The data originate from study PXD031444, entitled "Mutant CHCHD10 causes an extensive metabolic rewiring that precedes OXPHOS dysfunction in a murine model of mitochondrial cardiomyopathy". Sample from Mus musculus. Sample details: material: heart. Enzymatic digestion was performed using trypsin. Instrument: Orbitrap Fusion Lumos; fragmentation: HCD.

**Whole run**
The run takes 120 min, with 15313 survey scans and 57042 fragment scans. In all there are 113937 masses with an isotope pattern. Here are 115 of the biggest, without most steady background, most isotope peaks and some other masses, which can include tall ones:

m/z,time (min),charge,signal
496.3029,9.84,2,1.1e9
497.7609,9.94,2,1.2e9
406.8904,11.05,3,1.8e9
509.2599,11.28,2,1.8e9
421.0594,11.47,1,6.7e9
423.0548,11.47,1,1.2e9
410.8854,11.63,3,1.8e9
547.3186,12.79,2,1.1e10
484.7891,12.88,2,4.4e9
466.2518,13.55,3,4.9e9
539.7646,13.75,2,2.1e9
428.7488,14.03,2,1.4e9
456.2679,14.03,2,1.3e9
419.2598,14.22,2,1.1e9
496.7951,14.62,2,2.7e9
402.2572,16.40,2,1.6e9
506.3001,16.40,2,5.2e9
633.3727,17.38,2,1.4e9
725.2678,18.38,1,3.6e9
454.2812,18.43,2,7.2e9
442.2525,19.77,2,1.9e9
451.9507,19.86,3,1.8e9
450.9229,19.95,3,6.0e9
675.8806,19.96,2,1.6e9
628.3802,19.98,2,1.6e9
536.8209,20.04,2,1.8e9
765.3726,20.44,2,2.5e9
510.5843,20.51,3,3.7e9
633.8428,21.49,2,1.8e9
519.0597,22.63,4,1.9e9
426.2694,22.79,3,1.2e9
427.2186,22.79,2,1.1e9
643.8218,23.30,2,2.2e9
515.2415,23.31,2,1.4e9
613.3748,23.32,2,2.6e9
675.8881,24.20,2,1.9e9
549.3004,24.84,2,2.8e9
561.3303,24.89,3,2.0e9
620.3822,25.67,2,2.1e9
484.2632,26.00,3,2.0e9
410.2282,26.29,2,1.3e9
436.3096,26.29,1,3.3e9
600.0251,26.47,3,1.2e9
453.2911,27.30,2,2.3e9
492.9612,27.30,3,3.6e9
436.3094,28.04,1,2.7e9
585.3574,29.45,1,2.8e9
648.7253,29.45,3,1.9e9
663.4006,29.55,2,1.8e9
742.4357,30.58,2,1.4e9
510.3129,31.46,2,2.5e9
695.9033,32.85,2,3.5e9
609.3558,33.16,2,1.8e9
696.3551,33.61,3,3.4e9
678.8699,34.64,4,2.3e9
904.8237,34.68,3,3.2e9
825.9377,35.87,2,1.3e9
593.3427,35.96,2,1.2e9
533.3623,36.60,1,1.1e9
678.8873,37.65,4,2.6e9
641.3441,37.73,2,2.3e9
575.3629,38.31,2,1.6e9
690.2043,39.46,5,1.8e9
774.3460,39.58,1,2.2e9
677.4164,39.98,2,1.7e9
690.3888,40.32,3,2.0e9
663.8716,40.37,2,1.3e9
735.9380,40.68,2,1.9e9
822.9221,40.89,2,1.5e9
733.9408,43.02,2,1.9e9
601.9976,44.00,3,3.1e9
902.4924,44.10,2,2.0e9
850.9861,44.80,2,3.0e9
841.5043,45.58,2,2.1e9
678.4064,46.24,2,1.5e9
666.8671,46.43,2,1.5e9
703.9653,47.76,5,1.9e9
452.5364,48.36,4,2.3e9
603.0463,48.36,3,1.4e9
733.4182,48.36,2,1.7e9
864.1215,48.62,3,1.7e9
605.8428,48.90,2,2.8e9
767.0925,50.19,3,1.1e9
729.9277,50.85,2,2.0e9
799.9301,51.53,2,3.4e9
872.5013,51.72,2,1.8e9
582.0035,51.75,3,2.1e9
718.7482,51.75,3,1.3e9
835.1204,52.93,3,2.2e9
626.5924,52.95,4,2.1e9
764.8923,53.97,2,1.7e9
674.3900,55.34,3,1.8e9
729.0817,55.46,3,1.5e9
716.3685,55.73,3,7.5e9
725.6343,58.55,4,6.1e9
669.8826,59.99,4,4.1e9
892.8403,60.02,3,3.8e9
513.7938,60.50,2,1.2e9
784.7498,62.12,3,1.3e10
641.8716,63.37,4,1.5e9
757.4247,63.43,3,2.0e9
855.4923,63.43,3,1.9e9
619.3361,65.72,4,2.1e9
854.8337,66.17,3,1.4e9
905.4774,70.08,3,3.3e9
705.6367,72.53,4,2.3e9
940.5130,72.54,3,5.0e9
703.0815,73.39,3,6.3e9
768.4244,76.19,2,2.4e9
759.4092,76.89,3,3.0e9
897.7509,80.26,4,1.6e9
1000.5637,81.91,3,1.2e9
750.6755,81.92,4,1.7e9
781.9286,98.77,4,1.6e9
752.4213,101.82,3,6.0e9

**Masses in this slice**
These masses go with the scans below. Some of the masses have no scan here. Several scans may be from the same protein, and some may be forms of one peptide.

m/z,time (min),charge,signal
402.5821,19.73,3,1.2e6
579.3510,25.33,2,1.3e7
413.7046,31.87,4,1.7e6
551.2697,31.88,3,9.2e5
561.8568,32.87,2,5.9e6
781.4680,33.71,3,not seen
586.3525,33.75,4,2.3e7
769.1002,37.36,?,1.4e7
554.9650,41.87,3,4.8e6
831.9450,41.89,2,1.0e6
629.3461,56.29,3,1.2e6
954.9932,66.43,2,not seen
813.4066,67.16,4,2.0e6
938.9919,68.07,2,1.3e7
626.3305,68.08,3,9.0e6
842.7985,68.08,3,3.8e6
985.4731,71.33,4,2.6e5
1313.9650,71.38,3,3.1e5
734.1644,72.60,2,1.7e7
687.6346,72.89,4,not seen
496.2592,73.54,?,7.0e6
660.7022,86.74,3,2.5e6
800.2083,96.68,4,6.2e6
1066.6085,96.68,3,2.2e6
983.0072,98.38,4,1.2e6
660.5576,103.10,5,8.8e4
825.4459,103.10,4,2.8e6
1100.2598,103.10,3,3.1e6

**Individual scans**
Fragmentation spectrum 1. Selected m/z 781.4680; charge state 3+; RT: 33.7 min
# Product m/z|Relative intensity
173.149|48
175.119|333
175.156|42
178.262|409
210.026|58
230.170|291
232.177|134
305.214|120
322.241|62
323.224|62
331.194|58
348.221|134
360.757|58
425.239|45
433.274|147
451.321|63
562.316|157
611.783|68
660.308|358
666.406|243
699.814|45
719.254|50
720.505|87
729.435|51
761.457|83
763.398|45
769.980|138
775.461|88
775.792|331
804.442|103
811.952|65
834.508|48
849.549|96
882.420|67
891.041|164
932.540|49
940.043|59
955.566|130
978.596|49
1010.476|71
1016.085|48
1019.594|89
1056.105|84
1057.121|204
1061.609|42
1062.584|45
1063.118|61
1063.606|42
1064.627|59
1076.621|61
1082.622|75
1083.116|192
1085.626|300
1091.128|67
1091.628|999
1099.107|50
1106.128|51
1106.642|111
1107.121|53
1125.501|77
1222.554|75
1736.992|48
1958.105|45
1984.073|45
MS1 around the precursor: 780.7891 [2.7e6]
Suggested sequence: [+304.2071]-QELEK[+304.2071]QEELK[+304.2071]R
ID confidence: 99%
Marked peaks: 175.119 is y1, 775.792 is precursor-NH3^3, 891.041 is y9^2, 562.316 is b2, 433.274 is b1, 769.980 is y7^2, 955.566 is y10^2, 305.214 is whole tag, 1106.642 is y6, 804.442 is b4, 849.549 is y4, 775.461 is precursor-H2O^3, 720.505 is y3, 811.952 is b8^2, 360.757 is y3^2, 978.596 is y5, 834.508 is y8^2

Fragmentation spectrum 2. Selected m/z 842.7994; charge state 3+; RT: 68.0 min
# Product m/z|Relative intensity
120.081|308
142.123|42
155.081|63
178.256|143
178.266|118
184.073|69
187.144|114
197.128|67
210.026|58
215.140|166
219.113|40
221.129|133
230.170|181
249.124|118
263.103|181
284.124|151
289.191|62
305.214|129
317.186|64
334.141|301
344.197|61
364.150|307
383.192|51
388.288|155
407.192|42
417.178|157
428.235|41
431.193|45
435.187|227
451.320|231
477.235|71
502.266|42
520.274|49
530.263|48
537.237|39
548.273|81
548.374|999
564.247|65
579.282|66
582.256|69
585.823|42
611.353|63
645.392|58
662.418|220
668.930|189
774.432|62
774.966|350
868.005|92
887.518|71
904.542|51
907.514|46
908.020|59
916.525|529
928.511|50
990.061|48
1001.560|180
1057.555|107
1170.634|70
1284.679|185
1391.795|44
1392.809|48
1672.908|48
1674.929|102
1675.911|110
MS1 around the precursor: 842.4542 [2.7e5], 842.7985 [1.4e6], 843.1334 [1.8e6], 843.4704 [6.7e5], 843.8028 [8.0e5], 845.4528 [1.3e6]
Suggested sequence: ITFDAFPGEPDK[+304.2071]ELNPK[+304.2071]
ID confidence: 99%
Marked peaks: 548.374 is y2, 916.525 is y11^2, 774.966 is y8^2, 120.081 is Imm-F, 364.150 is internal-TFD, 334.141 is internal-FDA, 451.320 is y1, 435.187 is internal-TFDA, 662.418 is y3, 668.930 is y6^2, 263.103 is internal-FD, 1001.560 is internal-PDK[+304.2071]ELN, 215.140 is b2, 284.124 is internal-PGE, 221.129 is internal-TF-CO, 305.214 is whole tag, 249.124 is internal-TF, 187.144 is a2, 868.005 is y10^2, 548.273 is b5, 477.235 is b4, 887.518 is y5-NH3, 197.128 is b2-H2O, 155.081 is internal-PG, 774.432 is internal-EPDK[+304.2071], 344.197 is b3-H2O, 908.020 is y11-NH3^2, 645.392 is y3-NH3, 904.542 is y5, 928.511 is internal-PGEPDK[+304.2071], 520.274 is a5, 990.061 is y12^2, 530.263 is b5-H2O, 907.514 is y11-H2O^2, 431.193 is internal-DAFP, 219.113 is internal-AF

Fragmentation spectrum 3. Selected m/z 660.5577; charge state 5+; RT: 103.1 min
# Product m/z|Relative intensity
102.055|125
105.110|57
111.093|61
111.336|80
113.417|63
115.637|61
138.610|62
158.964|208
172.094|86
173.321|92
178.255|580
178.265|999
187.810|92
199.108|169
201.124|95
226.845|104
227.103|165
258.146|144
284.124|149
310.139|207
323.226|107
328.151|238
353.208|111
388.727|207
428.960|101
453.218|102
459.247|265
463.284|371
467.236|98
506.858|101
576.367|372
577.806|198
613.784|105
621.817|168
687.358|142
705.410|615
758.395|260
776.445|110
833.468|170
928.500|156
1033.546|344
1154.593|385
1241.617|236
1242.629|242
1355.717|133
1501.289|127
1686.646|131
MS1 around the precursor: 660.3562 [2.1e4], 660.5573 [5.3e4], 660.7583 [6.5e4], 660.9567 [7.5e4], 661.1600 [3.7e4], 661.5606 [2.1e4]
Suggested sequence: [+304.2071]-ASLEAGAEPETIITSGLISPEGLAIDHFR
ID confidence: 90%
Marked peaks: 705.410 is b4, 1154.593 is y10, 576.367 is b3, 463.284 is b2, 1033.546 is b8, 459.247 is y3, 758.395 is y6, 1242.629 is y11+i, 328.151 is internal-PET, 1241.617 is y11, 310.139 is internal-PET-H2O, 577.806 is y10^2, 833.468 is b6, 928.500 is y8, 284.124 is internal-PEG, 258.146 is internal-SGL, 687.358 is y5, 102.055 is Imm-E, 776.445 is b5

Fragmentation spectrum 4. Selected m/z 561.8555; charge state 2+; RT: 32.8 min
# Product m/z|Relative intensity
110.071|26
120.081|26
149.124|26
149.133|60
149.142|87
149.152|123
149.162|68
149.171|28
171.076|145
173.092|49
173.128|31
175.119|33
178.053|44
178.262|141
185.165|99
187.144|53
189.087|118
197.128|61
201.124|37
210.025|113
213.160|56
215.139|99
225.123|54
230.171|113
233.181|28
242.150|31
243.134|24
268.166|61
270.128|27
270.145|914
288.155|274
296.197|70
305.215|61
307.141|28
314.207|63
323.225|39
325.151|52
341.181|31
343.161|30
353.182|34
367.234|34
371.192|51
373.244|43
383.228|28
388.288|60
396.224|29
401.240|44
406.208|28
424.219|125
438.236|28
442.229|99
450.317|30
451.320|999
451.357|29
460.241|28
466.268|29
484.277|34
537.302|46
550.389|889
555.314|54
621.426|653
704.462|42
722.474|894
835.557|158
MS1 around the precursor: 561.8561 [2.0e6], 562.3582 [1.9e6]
Suggested sequence: STVITAVK[+304.2071]
ID confidence: 99%
Marked peaks: 451.320 is y1, 270.145 is b3-H2O, 722.474 is y4, 550.389 is y2, 621.426 is y3, 288.155 is b3, 835.557 is y5, 171.076 is b2-H2O, 189.087 is b2, 185.165 is internal-VI-CO, 215.139 is internal-IT, 296.197 is internal-TVI-H2O, 314.207 is internal-TVI, 305.215 is whole tag, 197.128 is internal-IT-H2O, 213.160 is internal-VI, 555.314 is b6-H2O, 187.144 is internal-IT-CO, 173.092 is internal-TA, 401.240 is b4, 373.244 is a4, 704.462 is y4-H2O, 201.124 is internal-TV, 484.277 is b5-H2O, 173.128 is internal-TV-CO, 383.228 is b4-H2O

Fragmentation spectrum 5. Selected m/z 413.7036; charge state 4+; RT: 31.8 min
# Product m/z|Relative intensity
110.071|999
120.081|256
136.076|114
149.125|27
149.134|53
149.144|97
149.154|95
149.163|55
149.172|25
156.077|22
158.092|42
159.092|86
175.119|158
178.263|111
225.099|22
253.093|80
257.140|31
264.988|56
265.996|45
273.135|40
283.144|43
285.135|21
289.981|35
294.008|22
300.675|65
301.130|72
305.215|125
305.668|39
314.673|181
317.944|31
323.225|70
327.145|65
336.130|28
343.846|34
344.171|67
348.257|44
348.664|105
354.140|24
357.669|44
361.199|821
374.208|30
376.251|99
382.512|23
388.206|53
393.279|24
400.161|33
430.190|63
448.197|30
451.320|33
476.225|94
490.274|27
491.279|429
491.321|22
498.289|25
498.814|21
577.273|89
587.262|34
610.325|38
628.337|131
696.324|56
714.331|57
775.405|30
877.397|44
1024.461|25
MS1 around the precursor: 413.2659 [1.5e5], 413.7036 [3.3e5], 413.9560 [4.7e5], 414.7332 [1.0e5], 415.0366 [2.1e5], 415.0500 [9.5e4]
Suggested sequence: [+304.2071]-ADHFYHTDWR
ID confidence: 99%
Marked peaks: 110.071 is Imm-H, 361.199 is y2, 491.279 is b2, 120.081 is Imm-F, 314.673 is b3^2, 175.119 is y1, 628.337 is b3, 305.215 is whole tag, 136.076 is Imm-Y, 348.664 is y5-H2O^2, 376.251 is b1, 476.225 is y3, 577.273 is y4, 159.092 is Imm-W, 253.093 is internal-DH, 301.130 is internal-YH, 344.171 is y2-NH3, 714.331 is y5, 696.324 is y5-H2O, 388.206 is b4^2, 348.257 is a1, 877.397 is y6, 357.669 is y5^2, 158.092 is y1-NH3, 273.135 is internal-YH-CO, 305.668 is b3-H2O^2, 610.325 is b3-H2O, 400.161 is internal-DHF, 257.140 is internal-HF-CO, 448.197 is internal-HFY, 775.405 is b4, 336.130 is internal-HTD-H2O, 1024.461 is y7, 354.140 is internal-HTD, 225.099 is internal-DH-CO, 285.135 is internal-HF

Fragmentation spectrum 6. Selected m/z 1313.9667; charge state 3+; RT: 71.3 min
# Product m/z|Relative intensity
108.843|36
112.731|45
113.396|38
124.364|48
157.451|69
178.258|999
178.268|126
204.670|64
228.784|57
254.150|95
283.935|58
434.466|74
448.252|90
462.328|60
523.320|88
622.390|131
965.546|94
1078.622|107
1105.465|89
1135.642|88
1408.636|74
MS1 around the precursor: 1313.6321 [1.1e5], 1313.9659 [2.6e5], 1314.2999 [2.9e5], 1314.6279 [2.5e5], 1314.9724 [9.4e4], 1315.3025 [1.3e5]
Suggested sequence: [+304.2071]-FAVTNQIGPVEVDSAPVGVNPC[+57.0215]YDGSHTC[+57.0215]DTTAR as its M+1 isotope
ID confidence: 60%
Marked peaks: 622.390 is b3, 1078.622 is b7, 254.150 is internal-GPV, 965.546 is b6, 448.252 is y4, 1105.465 is y10, 523.320 is b2, 1135.642 is b8

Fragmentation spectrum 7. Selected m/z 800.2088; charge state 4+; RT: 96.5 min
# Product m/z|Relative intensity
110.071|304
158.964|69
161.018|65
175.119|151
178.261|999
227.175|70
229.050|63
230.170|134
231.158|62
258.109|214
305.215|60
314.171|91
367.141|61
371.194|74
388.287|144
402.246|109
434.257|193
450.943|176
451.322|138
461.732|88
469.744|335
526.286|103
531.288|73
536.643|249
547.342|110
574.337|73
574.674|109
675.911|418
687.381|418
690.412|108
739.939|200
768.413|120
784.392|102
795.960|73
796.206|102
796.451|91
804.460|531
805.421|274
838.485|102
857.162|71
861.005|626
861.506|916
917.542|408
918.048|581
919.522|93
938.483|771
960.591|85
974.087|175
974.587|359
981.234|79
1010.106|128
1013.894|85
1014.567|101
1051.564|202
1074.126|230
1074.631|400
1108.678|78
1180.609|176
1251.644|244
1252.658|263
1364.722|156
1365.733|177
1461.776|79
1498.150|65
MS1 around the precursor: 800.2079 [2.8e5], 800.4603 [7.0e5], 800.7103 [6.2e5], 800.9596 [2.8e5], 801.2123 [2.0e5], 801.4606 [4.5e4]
Suggested sequence: [+304.2071]-EIEELK[+304.2071]QELILAEIHNGVEQVR
ID confidence: 99%
Marked peaks: 861.506 is b9^2+i, 938.483 is y8, 861.005 is b9^2, 918.048 is b10^2+i, 804.460 is b8^2, 675.911 is b6^2, 687.381 is y6, 917.542 is b10^2, 1074.631 is b13^2+i, 974.587 is b11^2+i, 469.744 is y8^2, 110.071 is Imm-H, 805.421 is b4, 1252.658 is y11+i, 1251.644 is y11, 1074.126 is b13^2, 258.109 is internal-QE, 1051.564 is y9, 739.939 is b7^2, 434.257 is b1, 1365.733 is y12+i, 1180.609 is y10, 974.087 is b11^2, 1364.722 is y12, 175.119 is y1, 547.342 is b2, 402.246 is y3, 690.412 is internal-K[+304.2071]QE, 526.286 is y9^2, 784.392 is y7-NH3, 314.171 is internal-LAE, 371.194 is internal-QEL, 531.288 is y4, 795.960 is y14^2, 227.175 is internal-LI, 305.215 is whole tag

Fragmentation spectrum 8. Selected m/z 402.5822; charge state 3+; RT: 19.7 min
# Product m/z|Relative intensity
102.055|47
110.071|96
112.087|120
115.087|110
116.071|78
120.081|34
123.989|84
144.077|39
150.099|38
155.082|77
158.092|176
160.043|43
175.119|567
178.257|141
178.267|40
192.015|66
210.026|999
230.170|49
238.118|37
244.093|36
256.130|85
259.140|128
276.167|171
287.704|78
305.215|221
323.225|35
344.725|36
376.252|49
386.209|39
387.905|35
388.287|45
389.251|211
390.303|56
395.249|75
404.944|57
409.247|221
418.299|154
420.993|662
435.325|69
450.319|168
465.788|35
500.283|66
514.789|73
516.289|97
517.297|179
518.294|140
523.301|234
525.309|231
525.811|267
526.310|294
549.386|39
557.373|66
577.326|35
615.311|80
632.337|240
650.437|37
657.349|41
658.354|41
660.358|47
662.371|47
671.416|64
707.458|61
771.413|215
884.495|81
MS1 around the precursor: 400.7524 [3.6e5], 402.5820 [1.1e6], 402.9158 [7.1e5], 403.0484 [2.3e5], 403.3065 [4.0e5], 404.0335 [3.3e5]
Suggested sequence: [+304.2071]-LRNEITR
ID confidence: 99%
Marked peaks: 175.119 is y1, 632.337 is y5, 305.215 is whole tag, 409.247 is b4^2, 771.413 is y6-NH3, 389.251 is y3, 158.092 is y1-NH3, 276.167 is y2, 418.299 is b1, 518.294 is y4, 259.140 is y2-NH3, 112.087 is Imm-R-NH3, 615.311 is y5-NH3, 287.704 is b2^2, 557.373 is b2-NH3, 500.283 is y4-H2O, 671.416 is b3-NH3, 390.303 is a1, 102.055 is Imm-E, 386.209 is y6-NH3^2, 344.725 is b3^2, 465.788 is b5^2

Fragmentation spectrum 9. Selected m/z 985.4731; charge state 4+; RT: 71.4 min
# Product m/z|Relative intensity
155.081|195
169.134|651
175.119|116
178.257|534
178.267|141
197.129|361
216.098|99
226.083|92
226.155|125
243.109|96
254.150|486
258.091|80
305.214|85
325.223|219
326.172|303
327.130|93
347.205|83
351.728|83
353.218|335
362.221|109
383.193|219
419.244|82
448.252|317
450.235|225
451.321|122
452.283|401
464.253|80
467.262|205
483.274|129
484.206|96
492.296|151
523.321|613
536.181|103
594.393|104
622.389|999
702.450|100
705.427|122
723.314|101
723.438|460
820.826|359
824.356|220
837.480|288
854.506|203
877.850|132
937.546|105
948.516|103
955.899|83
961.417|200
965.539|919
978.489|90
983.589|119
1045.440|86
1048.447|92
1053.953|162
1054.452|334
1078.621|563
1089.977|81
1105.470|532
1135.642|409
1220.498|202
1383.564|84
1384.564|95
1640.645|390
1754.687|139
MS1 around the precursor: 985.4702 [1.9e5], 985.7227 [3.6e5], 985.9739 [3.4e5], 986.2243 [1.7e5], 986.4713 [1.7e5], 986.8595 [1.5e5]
Suggested sequence: [+304.2071]-FAVTNQIGPVEVDSAPVGVNPC[+57.0215]YDGSHTC[+57.0215]DTTAR
ID confidence: 99%
Marked peaks: 622.389 is b3, 965.539 is b6, 169.134 is internal-PV-CO, 523.321 is b2, 1078.621 is b7, 1105.470 is y10, 254.150 is internal-GPV, 723.438 is b4, 1135.642 is b8, 452.283 is b1, 1640.645 is y14, 197.129 is internal-PV, 820.826 is y14^2, 353.218 is internal-PVGV, 1054.452 is y19^2+i, 448.252 is y4, 326.172 is internal-PVE, 837.480 is b5, 824.356 is y7, 383.193 is internal-GPVE, 467.262 is internal-PVGVN, 1220.498 is y11, 961.417 is y8, 155.081 is internal-GP, 1053.953 is y19^2, 1754.687 is y15, 877.850 is y15^2, 705.427 is b4-H2O, 175.119 is y1, 937.546 is a6, 594.393 is a3, 948.516 is b6-NH3, 536.181 is internal-PC[+57.0215]YD, 723.314 is y6, 216.098 is internal-TN, 243.109 is internal-NQ, 1384.564 is y12+i, 1048.447 is y9, 1045.440 is y19-NH3^2, 305.214 is whole tag, 1383.564 is y12, 955.899 is y17^2, 347.205 is y3, 258.091 is internal-PC[+57.0215]

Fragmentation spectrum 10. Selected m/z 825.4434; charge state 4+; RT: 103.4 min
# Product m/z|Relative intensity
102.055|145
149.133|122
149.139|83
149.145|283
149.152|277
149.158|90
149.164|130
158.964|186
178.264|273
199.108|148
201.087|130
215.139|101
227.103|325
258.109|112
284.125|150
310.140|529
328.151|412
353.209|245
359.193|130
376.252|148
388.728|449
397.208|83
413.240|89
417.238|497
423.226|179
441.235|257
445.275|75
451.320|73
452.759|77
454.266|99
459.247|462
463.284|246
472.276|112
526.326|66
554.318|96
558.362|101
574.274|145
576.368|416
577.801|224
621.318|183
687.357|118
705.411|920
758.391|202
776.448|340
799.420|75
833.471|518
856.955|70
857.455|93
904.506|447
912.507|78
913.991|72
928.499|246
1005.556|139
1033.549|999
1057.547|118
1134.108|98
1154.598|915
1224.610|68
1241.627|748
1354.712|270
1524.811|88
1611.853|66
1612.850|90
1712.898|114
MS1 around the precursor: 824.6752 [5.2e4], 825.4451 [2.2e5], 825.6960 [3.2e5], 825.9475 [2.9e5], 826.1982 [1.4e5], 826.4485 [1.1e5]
The same neutral mass as scan 3, in a different charge state and at about the same time. Shared peaks include that scan's b8, y3, y5, y6, y8, y10, y10^2 and y11.
Suggested sequence: [+304.2071]-ASLEAGAEPETIITSGLISPEGLAIDHFR
ID confidence: 99%
Marked peaks: 1033.549 is b8, 705.411 is b4, 1154.598 is y10, 1241.627 is y11, 310.140 is internal-PET-H2O, 833.471 is b6, 459.247 is y3, 904.506 is b7, 576.368 is b3, 328.151 is internal-PET, 776.448 is b5, 227.103 is internal-EP, 1354.712 is y12, 441.235 is y3-H2O, 463.284 is b2, 928.499 is y8, 577.801 is y10^2, 758.391 is y6, 621.318 is y11^2, 284.125 is internal-PEG, 199.108 is internal-EP-CO, 376.252 is b1, 102.055 is Imm-E, 574.274 is y4, 1005.556 is a8, 359.193 is internal-ITSG, 201.087 is internal-EA, 687.357 is y5, 1057.547 is y9, 1712.898 is y16, 258.109 is internal-EAG, 215.139 is internal-TI, 558.362 is b3-H2O, 554.318 is internal-PETII, 857.455 is y16^2+i, 1612.850 is y15+i, 413.240 is internal-LAID, 1524.811 is y14, 397.208 is internal-PEGL, 445.275 is b2-H2O, 856.955 is y16^2, 1224.610 is y11-NH3, 1611.853 is y15

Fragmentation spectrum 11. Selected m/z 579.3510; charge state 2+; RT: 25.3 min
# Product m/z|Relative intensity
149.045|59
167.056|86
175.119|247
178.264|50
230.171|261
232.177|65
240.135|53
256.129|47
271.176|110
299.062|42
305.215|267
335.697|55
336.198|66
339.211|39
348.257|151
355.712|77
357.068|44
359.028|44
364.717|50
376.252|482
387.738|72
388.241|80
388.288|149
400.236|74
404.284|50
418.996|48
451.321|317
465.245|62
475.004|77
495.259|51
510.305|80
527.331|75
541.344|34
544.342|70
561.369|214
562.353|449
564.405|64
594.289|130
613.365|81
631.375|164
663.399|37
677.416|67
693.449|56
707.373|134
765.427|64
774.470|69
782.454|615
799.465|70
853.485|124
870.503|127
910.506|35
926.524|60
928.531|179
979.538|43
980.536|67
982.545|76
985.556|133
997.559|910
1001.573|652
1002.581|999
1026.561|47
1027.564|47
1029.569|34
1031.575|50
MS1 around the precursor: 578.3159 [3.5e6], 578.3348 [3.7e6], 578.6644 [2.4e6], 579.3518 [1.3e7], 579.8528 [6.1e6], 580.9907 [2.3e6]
Suggested sequence: [+304.2071]-APASPAAIR
ID confidence: 99%
Marked peaks: 782.454 is y8, 376.252 is b1, 305.215 is whole tag, 175.119 is y1, 631.375 is b4, 348.257 is a1, 870.503 is b7, 271.176 is y2-NH3, 613.365 is b4-H2O, 510.305 is y5-NH3, 527.331 is y5, 799.465 is b6, 544.342 is b3, 765.427 is y8-NH3, 240.135 is internal-PAA, 495.259 is internal-PASPAA, 256.129 is internal-PAS

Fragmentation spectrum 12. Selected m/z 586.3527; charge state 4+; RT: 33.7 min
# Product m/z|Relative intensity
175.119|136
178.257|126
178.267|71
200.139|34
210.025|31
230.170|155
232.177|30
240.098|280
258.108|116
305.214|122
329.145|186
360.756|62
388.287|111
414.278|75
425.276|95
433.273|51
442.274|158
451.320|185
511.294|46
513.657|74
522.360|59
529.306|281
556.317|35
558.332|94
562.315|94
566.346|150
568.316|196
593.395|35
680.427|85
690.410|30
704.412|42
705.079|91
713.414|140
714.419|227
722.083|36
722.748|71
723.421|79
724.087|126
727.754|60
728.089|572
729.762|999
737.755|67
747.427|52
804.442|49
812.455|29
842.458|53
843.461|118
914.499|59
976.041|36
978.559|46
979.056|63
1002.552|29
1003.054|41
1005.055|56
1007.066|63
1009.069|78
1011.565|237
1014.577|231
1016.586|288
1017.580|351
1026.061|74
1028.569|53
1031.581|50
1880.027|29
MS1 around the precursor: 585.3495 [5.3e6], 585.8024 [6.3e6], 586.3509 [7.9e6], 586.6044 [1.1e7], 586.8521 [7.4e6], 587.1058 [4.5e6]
The same neutral mass as scan 1, at another charge and at about the same time. Shared peaks include scan 1's b1, b2, b4, y1 and y3^2.
Suggested sequence: [+304.2071]-QELEK[+304.2071]QEELK[+304.2071]R
ID confidence: 90%
Marked peaks: 175.119 is y1, 305.214 is whole tag, 425.276 is y4^2, 562.315 is b2, 513.657 is y7^3, 360.756 is y3^2, 747.427 is b7^2, 433.273 is b1, 804.442 is b4

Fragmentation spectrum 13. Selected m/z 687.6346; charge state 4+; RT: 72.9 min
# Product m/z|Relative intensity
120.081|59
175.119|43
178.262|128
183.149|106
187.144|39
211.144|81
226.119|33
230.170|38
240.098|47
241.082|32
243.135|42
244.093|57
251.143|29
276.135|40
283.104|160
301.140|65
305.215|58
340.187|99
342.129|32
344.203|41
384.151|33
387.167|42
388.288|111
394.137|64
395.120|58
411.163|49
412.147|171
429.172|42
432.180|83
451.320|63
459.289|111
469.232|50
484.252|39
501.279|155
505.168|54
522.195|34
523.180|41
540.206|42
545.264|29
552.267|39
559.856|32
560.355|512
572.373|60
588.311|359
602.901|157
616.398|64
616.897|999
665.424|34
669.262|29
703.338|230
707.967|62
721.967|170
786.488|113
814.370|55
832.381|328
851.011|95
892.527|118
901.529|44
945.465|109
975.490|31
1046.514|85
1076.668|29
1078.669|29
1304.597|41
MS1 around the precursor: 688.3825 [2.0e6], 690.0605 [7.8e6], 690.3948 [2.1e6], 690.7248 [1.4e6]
Suggested sequence: [+304.2071]-PGIDK[+304.2071]LPIEETLEDSPQTR as its M+1 isotope
ID confidence: 99%
Marked peaks: 616.897 is b6^2, 560.355 is b5^2, 588.311 is y5, 832.381 is y7, 703.338 is y6, 721.967 is b8^2, 501.279 is y4, 892.527 is b11-H2O^2, 786.488 is b9^2, 459.289 is b2, 945.465 is y8, 183.149 is internal-LP-CO, 340.187 is internal-PIE, 851.011 is b10^2, 1046.514 is y9, 211.144 is internal-LP, 572.373 is b3, 305.215 is whole tag, 814.370 is y7-H2O, 469.232 is internal-PIEE, 901.529 is b11^2, 175.119 is y1, 243.135 is internal-IE, 1304.597 is y11, 484.252 is y4-NH3, 665.424 is b7^2, 226.119 is internal-PQ, 251.143 is y4^2

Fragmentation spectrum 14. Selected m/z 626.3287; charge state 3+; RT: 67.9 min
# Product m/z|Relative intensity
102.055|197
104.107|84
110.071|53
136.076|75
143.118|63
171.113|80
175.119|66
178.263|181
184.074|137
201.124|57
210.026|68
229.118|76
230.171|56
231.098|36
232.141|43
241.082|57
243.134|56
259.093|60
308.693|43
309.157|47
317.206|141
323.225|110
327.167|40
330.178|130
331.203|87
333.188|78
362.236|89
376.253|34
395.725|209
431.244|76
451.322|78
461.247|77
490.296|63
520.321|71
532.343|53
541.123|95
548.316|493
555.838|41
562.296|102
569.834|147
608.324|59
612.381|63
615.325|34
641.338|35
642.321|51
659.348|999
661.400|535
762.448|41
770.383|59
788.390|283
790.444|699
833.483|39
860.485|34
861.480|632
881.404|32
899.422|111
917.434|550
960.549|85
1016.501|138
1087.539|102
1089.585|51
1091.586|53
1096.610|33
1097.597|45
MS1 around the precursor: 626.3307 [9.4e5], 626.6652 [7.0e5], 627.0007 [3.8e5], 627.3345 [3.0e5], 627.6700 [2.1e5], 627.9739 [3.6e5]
Suggested sequence: [+304.2071]-GWLEAVEEPTQTGR
ID confidence: 99%
Marked peaks: 659.348 is y6, 790.444 is b4, 861.480 is b5, 917.434 is y8, 661.400 is b3, 548.316 is b2, 788.390 is y7, 102.055 is Imm-E, 1016.501 is y9, 330.178 is y6^2, 899.422 is y8-H2O, 1087.539 is y10, 562.296 is y5, 362.236 is b1, 960.549 is b6, 171.113 is internal-AV, 333.188 is y3, 461.247 is y4, 229.118 is internal-VE, 520.321 is a2, 175.119 is y1, 143.118 is internal-AV-CO, 259.093 is internal-EE, 770.383 is y7-H2O, 241.082 is internal-EE-H2O, 201.124 is internal-VE-CO, 243.134 is internal-LE, 642.321 is y6-NH3, 1089.585 is b7, 309.157 is internal-PTQ-H2O, 232.141 is y2, 762.448 is a4, 327.167 is internal-PTQ, 833.483 is a5, 231.098 is internal-EE-CO, 641.338 is y6-H2O

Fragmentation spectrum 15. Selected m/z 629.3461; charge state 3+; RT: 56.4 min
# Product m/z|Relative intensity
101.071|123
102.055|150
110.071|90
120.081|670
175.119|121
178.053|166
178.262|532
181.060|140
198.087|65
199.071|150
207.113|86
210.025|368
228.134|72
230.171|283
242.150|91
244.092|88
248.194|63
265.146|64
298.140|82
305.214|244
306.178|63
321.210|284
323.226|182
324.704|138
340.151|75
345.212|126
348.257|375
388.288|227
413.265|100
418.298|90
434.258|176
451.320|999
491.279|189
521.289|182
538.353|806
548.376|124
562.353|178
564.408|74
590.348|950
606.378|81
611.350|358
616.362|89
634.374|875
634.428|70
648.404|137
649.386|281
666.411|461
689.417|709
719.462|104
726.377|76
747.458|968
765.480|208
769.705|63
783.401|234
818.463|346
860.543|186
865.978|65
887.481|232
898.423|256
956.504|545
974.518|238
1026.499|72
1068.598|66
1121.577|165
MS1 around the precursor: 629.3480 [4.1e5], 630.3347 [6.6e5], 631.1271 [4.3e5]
Suggested sequence: [+304.2071]-ESLLLQDGDC[+57.0215]K[+304.2071]
ID confidence: 99%
Marked peaks: 451.320 is y1, 747.458 is b4, 634.374 is b3, 611.350 is y2, 898.423 is y5, 305.214 is whole tag, 783.401 is y4, 860.543 is b5, 521.289 is b2, 434.258 is b1, 102.055 is Imm-E, 101.071 is Imm-Q, 719.462 is a4, 616.362 is b3-H2O, 606.378 is a3, 726.377 is y3, 306.178 is y2^2

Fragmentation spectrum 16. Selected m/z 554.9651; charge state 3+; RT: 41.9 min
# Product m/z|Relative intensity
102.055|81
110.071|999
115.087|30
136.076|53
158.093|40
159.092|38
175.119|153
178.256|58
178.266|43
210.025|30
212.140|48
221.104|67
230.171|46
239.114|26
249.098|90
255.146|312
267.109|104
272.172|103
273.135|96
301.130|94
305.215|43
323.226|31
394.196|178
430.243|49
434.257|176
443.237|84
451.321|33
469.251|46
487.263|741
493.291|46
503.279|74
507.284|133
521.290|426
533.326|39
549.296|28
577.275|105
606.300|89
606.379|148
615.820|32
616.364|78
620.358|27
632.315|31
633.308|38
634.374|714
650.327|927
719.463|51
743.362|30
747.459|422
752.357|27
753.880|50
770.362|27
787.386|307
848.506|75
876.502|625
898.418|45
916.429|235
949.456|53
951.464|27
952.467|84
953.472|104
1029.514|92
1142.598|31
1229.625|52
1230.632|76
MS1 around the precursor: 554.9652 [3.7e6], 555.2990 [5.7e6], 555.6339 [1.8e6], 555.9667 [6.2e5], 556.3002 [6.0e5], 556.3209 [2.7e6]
Suggested sequence: [+304.2071]-ESLLEHYGGTPR
ID confidence: 99%
Marked peaks: 110.071 is Imm-H, 650.327 is y6, 487.263 is y5, 634.374 is b3, 876.502 is b5, 521.290 is b2, 747.459 is b4, 255.146 is y2-NH3, 787.386 is y7, 916.429 is y8, 394.196 is y7^2, 434.257 is b1, 175.119 is y1, 606.379 is a3, 507.284 is b6^2, 267.109 is internal-EH, 272.172 is y2, 273.135 is internal-HY-CO, 301.130 is internal-HY, 1029.514 is y9, 249.098 is internal-EH-H2O, 102.055 is Imm-E, 616.364 is b3-H2O, 1230.632 is y11+i, 848.506 is a5, 503.279 is b2-H2O, 136.076 is Imm-Y, 1229.625 is y11, 719.463 is a4, 430.243 is y4, 493.291 is a2, 469.251 is y5-H2O, 898.418 is y8-H2O, 305.215 is whole tag, 158.093 is y1-NH3, 1142.598 is y10, 632.315 is y6-H2O, 770.362 is y7-NH3, 239.114 is internal-EH-CO

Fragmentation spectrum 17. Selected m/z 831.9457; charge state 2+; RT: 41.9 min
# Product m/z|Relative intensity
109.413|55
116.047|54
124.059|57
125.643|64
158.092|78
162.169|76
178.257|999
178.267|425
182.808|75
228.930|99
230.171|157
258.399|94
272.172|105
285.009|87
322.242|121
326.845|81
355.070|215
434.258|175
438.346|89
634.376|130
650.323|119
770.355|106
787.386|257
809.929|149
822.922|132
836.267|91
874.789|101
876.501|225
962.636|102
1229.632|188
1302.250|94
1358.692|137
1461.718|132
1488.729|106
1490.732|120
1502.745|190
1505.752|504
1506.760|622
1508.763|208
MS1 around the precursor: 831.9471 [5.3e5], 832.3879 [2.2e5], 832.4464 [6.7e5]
Same neutral mass as scan 16, in a different charge state and at about the same time. The peaks in common include scan 16's b1, b3, b5, y2, y6, y7 and y11.
Suggested sequence: [+304.2071]-ESLLEHYGGTPR
ID confidence: 90%
Marked peaks: 787.386 is y7, 876.501 is b5, 1229.632 is y11, 434.258 is b1, 634.376 is b3, 650.323 is y6, 770.355 is y7-NH3, 272.172 is y2, 158.092 is y1-NH3

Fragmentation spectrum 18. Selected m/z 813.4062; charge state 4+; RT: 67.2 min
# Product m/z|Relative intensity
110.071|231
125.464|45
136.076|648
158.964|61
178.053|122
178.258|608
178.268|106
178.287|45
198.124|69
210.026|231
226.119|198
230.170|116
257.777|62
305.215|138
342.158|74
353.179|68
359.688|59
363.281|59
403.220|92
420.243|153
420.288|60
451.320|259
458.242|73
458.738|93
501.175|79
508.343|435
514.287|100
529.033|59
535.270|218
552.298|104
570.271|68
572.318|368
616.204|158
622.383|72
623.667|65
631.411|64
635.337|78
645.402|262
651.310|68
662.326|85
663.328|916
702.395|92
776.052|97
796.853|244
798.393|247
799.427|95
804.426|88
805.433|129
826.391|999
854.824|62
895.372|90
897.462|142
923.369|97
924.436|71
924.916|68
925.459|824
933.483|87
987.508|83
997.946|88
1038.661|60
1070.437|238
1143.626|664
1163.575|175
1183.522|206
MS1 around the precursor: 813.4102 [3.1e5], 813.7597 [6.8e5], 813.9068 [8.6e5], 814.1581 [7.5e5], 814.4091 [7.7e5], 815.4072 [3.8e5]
Suggested sequence: [+304.2071]-DDQYVPQC[+57.0215]DDLGHFIPLQC[+57.0215]HGK[+304.2071]
ID confidence: 99%
Marked peaks: 826.391 is b4, 663.328 is b3, 925.459 is b5, 1143.626 is y7, 136.076 is Imm-Y, 508.343 is y2, 572.318 is y7^2, 645.402 is y3, 451.320 is y1, 798.393 is a4, 110.071 is Imm-H, 535.270 is b2, 226.119 is internal-PQ, 1163.575 is y17^2, 616.204 is internal-PQC[+57.0215]DD, 420.243 is b1, 897.462 is a5, 305.215 is whole tag, 805.433 is y4, 514.287 is y10^3, 776.052 is y17^3, 799.427 is y11^2, 458.738 is y5-NH3^2, 403.220 is y4^2, 702.395 is y9^2, 997.946 is b14^2, 933.483 is y5, 501.175 is internal-PQC[+57.0215]D, 635.337 is a3, 342.158 is internal-GHF, 198.124 is internal-PQ-CO

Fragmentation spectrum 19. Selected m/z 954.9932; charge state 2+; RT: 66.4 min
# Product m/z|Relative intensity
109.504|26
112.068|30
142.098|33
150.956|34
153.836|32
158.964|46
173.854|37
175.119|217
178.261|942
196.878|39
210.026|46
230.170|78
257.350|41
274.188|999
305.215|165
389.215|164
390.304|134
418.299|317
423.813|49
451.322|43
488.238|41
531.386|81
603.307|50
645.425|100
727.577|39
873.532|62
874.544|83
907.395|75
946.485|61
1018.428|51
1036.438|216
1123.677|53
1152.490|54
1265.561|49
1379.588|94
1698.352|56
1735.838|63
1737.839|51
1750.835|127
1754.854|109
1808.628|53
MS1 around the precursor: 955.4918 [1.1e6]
Suggested sequence: [+304.2071]-LLNLDEGC[+57.0215]SVDDVR
ID confidence: 99%
Marked peaks: 274.188 is y2, 418.299 is b1, 175.119 is y1, 1036.438 is y9, 305.215 is whole tag, 389.215 is y3, 390.304 is a1, 645.425 is b3, 531.386 is b2, 907.395 is y8, 873.532 is b5, 1018.428 is y9-H2O, 603.307 is y5

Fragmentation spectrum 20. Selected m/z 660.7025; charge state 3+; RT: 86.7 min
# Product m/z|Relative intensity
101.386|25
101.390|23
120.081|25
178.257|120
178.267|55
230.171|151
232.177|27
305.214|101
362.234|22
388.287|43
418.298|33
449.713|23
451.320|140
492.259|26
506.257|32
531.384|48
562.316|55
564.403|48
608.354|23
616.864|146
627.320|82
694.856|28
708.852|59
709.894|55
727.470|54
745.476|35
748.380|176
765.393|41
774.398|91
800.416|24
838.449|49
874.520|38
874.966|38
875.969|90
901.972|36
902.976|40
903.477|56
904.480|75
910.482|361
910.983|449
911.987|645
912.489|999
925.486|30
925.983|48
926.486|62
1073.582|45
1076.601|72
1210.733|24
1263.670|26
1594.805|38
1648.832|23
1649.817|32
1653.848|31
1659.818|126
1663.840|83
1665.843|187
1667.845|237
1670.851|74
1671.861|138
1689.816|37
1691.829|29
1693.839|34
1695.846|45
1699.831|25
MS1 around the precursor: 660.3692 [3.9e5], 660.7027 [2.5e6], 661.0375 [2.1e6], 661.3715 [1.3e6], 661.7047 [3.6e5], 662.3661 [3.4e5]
Suggested sequence: [+304.2071]-GAEADQIIEYLK[+304.2071], carrying a sodium ion in place of a proton (+21.982 Da) at an undetermined site
ID confidence: 40%
Marked peaks: 451.320 is y1, 305.214 is whole tag, 562.316 is b3, 709.894 is y9^2, 727.470 is y3, 564.403 is y2, 1210.733 is y7, 362.234 is b1

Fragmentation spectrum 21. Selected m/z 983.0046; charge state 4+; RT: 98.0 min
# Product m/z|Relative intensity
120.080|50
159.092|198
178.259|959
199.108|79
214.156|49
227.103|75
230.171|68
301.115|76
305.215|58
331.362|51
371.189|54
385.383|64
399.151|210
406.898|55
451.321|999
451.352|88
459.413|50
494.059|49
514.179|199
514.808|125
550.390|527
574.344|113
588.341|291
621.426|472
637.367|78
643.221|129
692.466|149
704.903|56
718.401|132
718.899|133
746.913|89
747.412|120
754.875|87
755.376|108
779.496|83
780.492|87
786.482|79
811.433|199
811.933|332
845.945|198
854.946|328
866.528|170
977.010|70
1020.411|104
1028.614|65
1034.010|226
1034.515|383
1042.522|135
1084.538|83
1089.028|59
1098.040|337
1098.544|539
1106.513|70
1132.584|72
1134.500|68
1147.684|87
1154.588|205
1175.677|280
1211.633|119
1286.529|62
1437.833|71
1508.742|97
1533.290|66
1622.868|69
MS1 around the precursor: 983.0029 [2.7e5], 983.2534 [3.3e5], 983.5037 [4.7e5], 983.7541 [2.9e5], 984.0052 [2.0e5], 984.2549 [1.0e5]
Suggested sequence: [+304.2071]-LRPDELFPYGESWGDQLLPEGDDESSAAVK[+304.2071]
ID confidence: 99%
Marked peaks: 451.321 is y1, 1098.544 is b16^2+i, 550.390 is y2, 621.426 is y3, 1034.515 is b15^2+i, 1098.040 is b16^2, 811.933 is b11^2+i, 854.946 is b12^2, 588.341 is b7^2, 1175.677 is b7, 1034.010 is b15^2, 399.151 is internal-PEGD, 1154.588 is b17^2, 514.179 is internal-PEGDD, 811.433 is b11^2, 159.092 is Imm-W, 845.945 is b12-H2O^2, 866.528 is y6, 692.466 is y4, 718.899 is b9^2+i, 718.401 is b9^2, 643.221 is internal-PEGDDE, 514.808 is b6^2, 747.412 is b10^2+i, 755.376 is y12^2+i, 1508.742 is y12, 746.913 is b10^2, 1147.684 is a7, 754.875 is y12^2, 779.496 is y5, 199.108 is internal-PE-CO, 786.482 is b4, 301.115 is internal-GDQ, 227.103 is internal-PE, 1028.614 is b6, 1089.028 is b16-H2O^2, 305.215 is whole tag, 120.080 is Imm-F

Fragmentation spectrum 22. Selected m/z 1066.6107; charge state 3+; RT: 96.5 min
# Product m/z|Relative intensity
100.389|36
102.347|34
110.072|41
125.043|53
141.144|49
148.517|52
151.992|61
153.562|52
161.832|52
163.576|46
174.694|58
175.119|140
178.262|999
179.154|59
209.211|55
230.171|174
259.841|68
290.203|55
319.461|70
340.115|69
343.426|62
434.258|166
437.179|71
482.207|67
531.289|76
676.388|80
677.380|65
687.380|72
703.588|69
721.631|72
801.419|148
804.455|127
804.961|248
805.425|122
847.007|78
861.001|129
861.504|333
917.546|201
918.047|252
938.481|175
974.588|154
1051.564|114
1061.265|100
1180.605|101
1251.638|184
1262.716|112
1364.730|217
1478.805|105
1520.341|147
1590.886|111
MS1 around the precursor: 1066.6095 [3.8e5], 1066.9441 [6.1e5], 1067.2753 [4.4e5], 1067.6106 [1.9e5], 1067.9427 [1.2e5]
Same neutral mass as scan 7, in a different charge state and at about the same time. Recurring here: scan 7's y1, y4, y6, y8, y9, y10, y11 and y12.
Suggested sequence: [+304.2071]-EIEELK[+304.2071]QELILAEIHNGVEQVR
ID confidence: 99%
Marked peaks: 918.047 is b10^2+i, 1364.730 is y12, 917.546 is b10^2, 1251.638 is y11, 938.481 is y8, 434.258 is b1, 801.419 is y7, 175.119 is y1, 861.001 is b9^2, 804.455 is b8^2, 805.425 is b4, 1051.564 is y9, 1590.886 is y14, 1180.605 is y10, 676.388 is b3, 531.289 is y4, 687.380 is y6, 110.072 is Imm-H

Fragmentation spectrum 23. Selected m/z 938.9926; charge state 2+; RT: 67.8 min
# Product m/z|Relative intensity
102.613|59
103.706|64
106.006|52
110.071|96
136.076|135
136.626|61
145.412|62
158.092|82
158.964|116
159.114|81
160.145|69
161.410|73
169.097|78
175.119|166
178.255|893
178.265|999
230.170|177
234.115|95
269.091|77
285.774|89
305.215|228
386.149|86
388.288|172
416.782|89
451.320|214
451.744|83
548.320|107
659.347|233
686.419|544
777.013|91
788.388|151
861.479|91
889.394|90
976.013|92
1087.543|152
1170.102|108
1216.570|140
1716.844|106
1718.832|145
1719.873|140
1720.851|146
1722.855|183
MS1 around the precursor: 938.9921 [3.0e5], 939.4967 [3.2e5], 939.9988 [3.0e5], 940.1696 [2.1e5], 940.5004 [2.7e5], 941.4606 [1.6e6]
Same neutral mass as scan 14, in a different charge state and at about the same time. The peaks in common include scan 14's b2, b5, y1, y6, y7 and y10.
Suggested sequence: [+304.2071]-GWLEAVEEPTQTGR
ID confidence: 99%
Marked peaks: 659.347 is y6, 305.215 is whole tag, 175.119 is y1, 1087.543 is y10, 788.388 is y7, 1216.570 is y11, 548.320 is b2, 861.479 is b5, 158.092 is y1-NH3

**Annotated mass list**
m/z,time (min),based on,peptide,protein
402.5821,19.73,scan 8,[+304.2071]-LRNEITR,Cand2
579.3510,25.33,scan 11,[+304.2071]-APASPAAIR,Cand2
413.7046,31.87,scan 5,[+304.2071]-ADHFYHTDWR,Nid2
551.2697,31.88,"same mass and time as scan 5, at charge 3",[+304.2071]-ADHFYHTDWR,Nid2
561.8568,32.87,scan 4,STVITAVK[+304.2071],Cand2
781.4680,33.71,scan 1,[+304.2071]-QELEK[+304.2071]QEELK[+304.2071]R,Cand2
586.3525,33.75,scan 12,[+304.2071]-QELEK[+304.2071]QEELK[+304.2071]R,Cand2
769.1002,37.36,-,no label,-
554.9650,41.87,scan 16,[+304.2071]-ESLLEHYGGTPR,Nid2
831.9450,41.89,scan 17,[+304.2071]-ESLLEHYGGTPR,Nid2
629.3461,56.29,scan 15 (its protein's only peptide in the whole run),[+304.2071]-ESLLLQDGDC[+57.0215]K[+304.2071],Elk3 (rests on one peptide)
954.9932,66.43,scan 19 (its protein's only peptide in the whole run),[+304.2071]-LLNLDEGC[+57.0215]SVDDVR,Dnajc28 (rests on one peptide)
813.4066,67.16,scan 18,[+304.2071]-DDQYVPQC[+57.0215]DDLGHFIPLQC[+57.0215]HGK[+304.2071],Nid2
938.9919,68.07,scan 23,[+304.2071]-GWLEAVEEPTQTGR,Cand2
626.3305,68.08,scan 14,[+304.2071]-GWLEAVEEPTQTGR,Cand2
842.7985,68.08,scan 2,ITFDAFPGEPDK[+304.2071]ELNPK[+304.2071],Aimp1
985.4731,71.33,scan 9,[+304.2071]-FAVTNQIGPVEVDSAPVGVNPC[+57.0215]YDGSHTC[+57.0215]DTTAR,Nid2
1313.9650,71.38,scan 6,[+304.2071]-FAVTNQIGPVEVDSAPVGVNPC[+57.0215]YDGSHTC[+57.0215]DTTAR as its M+1 isotope (uncertain),"Nid2, if the peptide is right"
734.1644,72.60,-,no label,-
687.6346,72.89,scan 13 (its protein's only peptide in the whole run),[+304.2071]-PGIDK[+304.2071]LPIEETLEDSPQTR as its M+1 isotope,Appl1 (rests on one peptide)
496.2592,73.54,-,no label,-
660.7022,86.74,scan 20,"[+304.2071]-GAEADQIIEYLK[+304.2071] and a sodium ion in place of a proton (+21.982 Da), position not fixed by the fragments (only a guess)","Aimp1, if the peptide is right"
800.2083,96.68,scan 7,[+304.2071]-EIEELK[+304.2071]QELILAEIHNGVEQVR,Aimp1
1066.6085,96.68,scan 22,[+304.2071]-EIEELK[+304.2071]QELILAEIHNGVEQVR,Aimp1
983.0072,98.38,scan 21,[+304.2071]-LRPDELFPYGESWGDQLLPEGDDESSAAVK[+304.2071],Nid2
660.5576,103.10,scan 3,[+304.2071]-ASLEAGAEPETIITSGLISPEGLAIDHFR,Nid2
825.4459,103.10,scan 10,[+304.2071]-ASLEAGAEPETIITSGLISPEGLAIDHFR,Nid2
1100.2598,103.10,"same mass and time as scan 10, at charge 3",[+304.2071]-ASLEAGAEPETIITSGLISPEGLAIDHFR,Nid2

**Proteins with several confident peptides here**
- Scans 1, 4, 8, 11, 12, 14 and 23: 5 peptides of Cullin-associated NEDD8-dissociated protein 2 (Cand2, Q6ZQ73). These scans cover residues 227-235, 411-424, 620-626, 987-994 and 1168-1178 of its 1235 residues.
- Scans 2, 7 and 22: 2 peptides of Aminoacyl tRNA synthase complex-interacting multifunctional protein 1 (Aimp1, P31230). These scans cover residues 58-79 and 249-265 of its 310 residues. Scan 20 may belong here too.
- Scans 3, 5, 9, 10, 16, 17, 18 and 21: 6 peptides of Nidogen-2 (Nid2, O88322). These scans cover residues 31-60, 765-798, 1052-1085, 1197-1225 and 1353-1362 of its 1403 residues. Scan 6 may belong here too.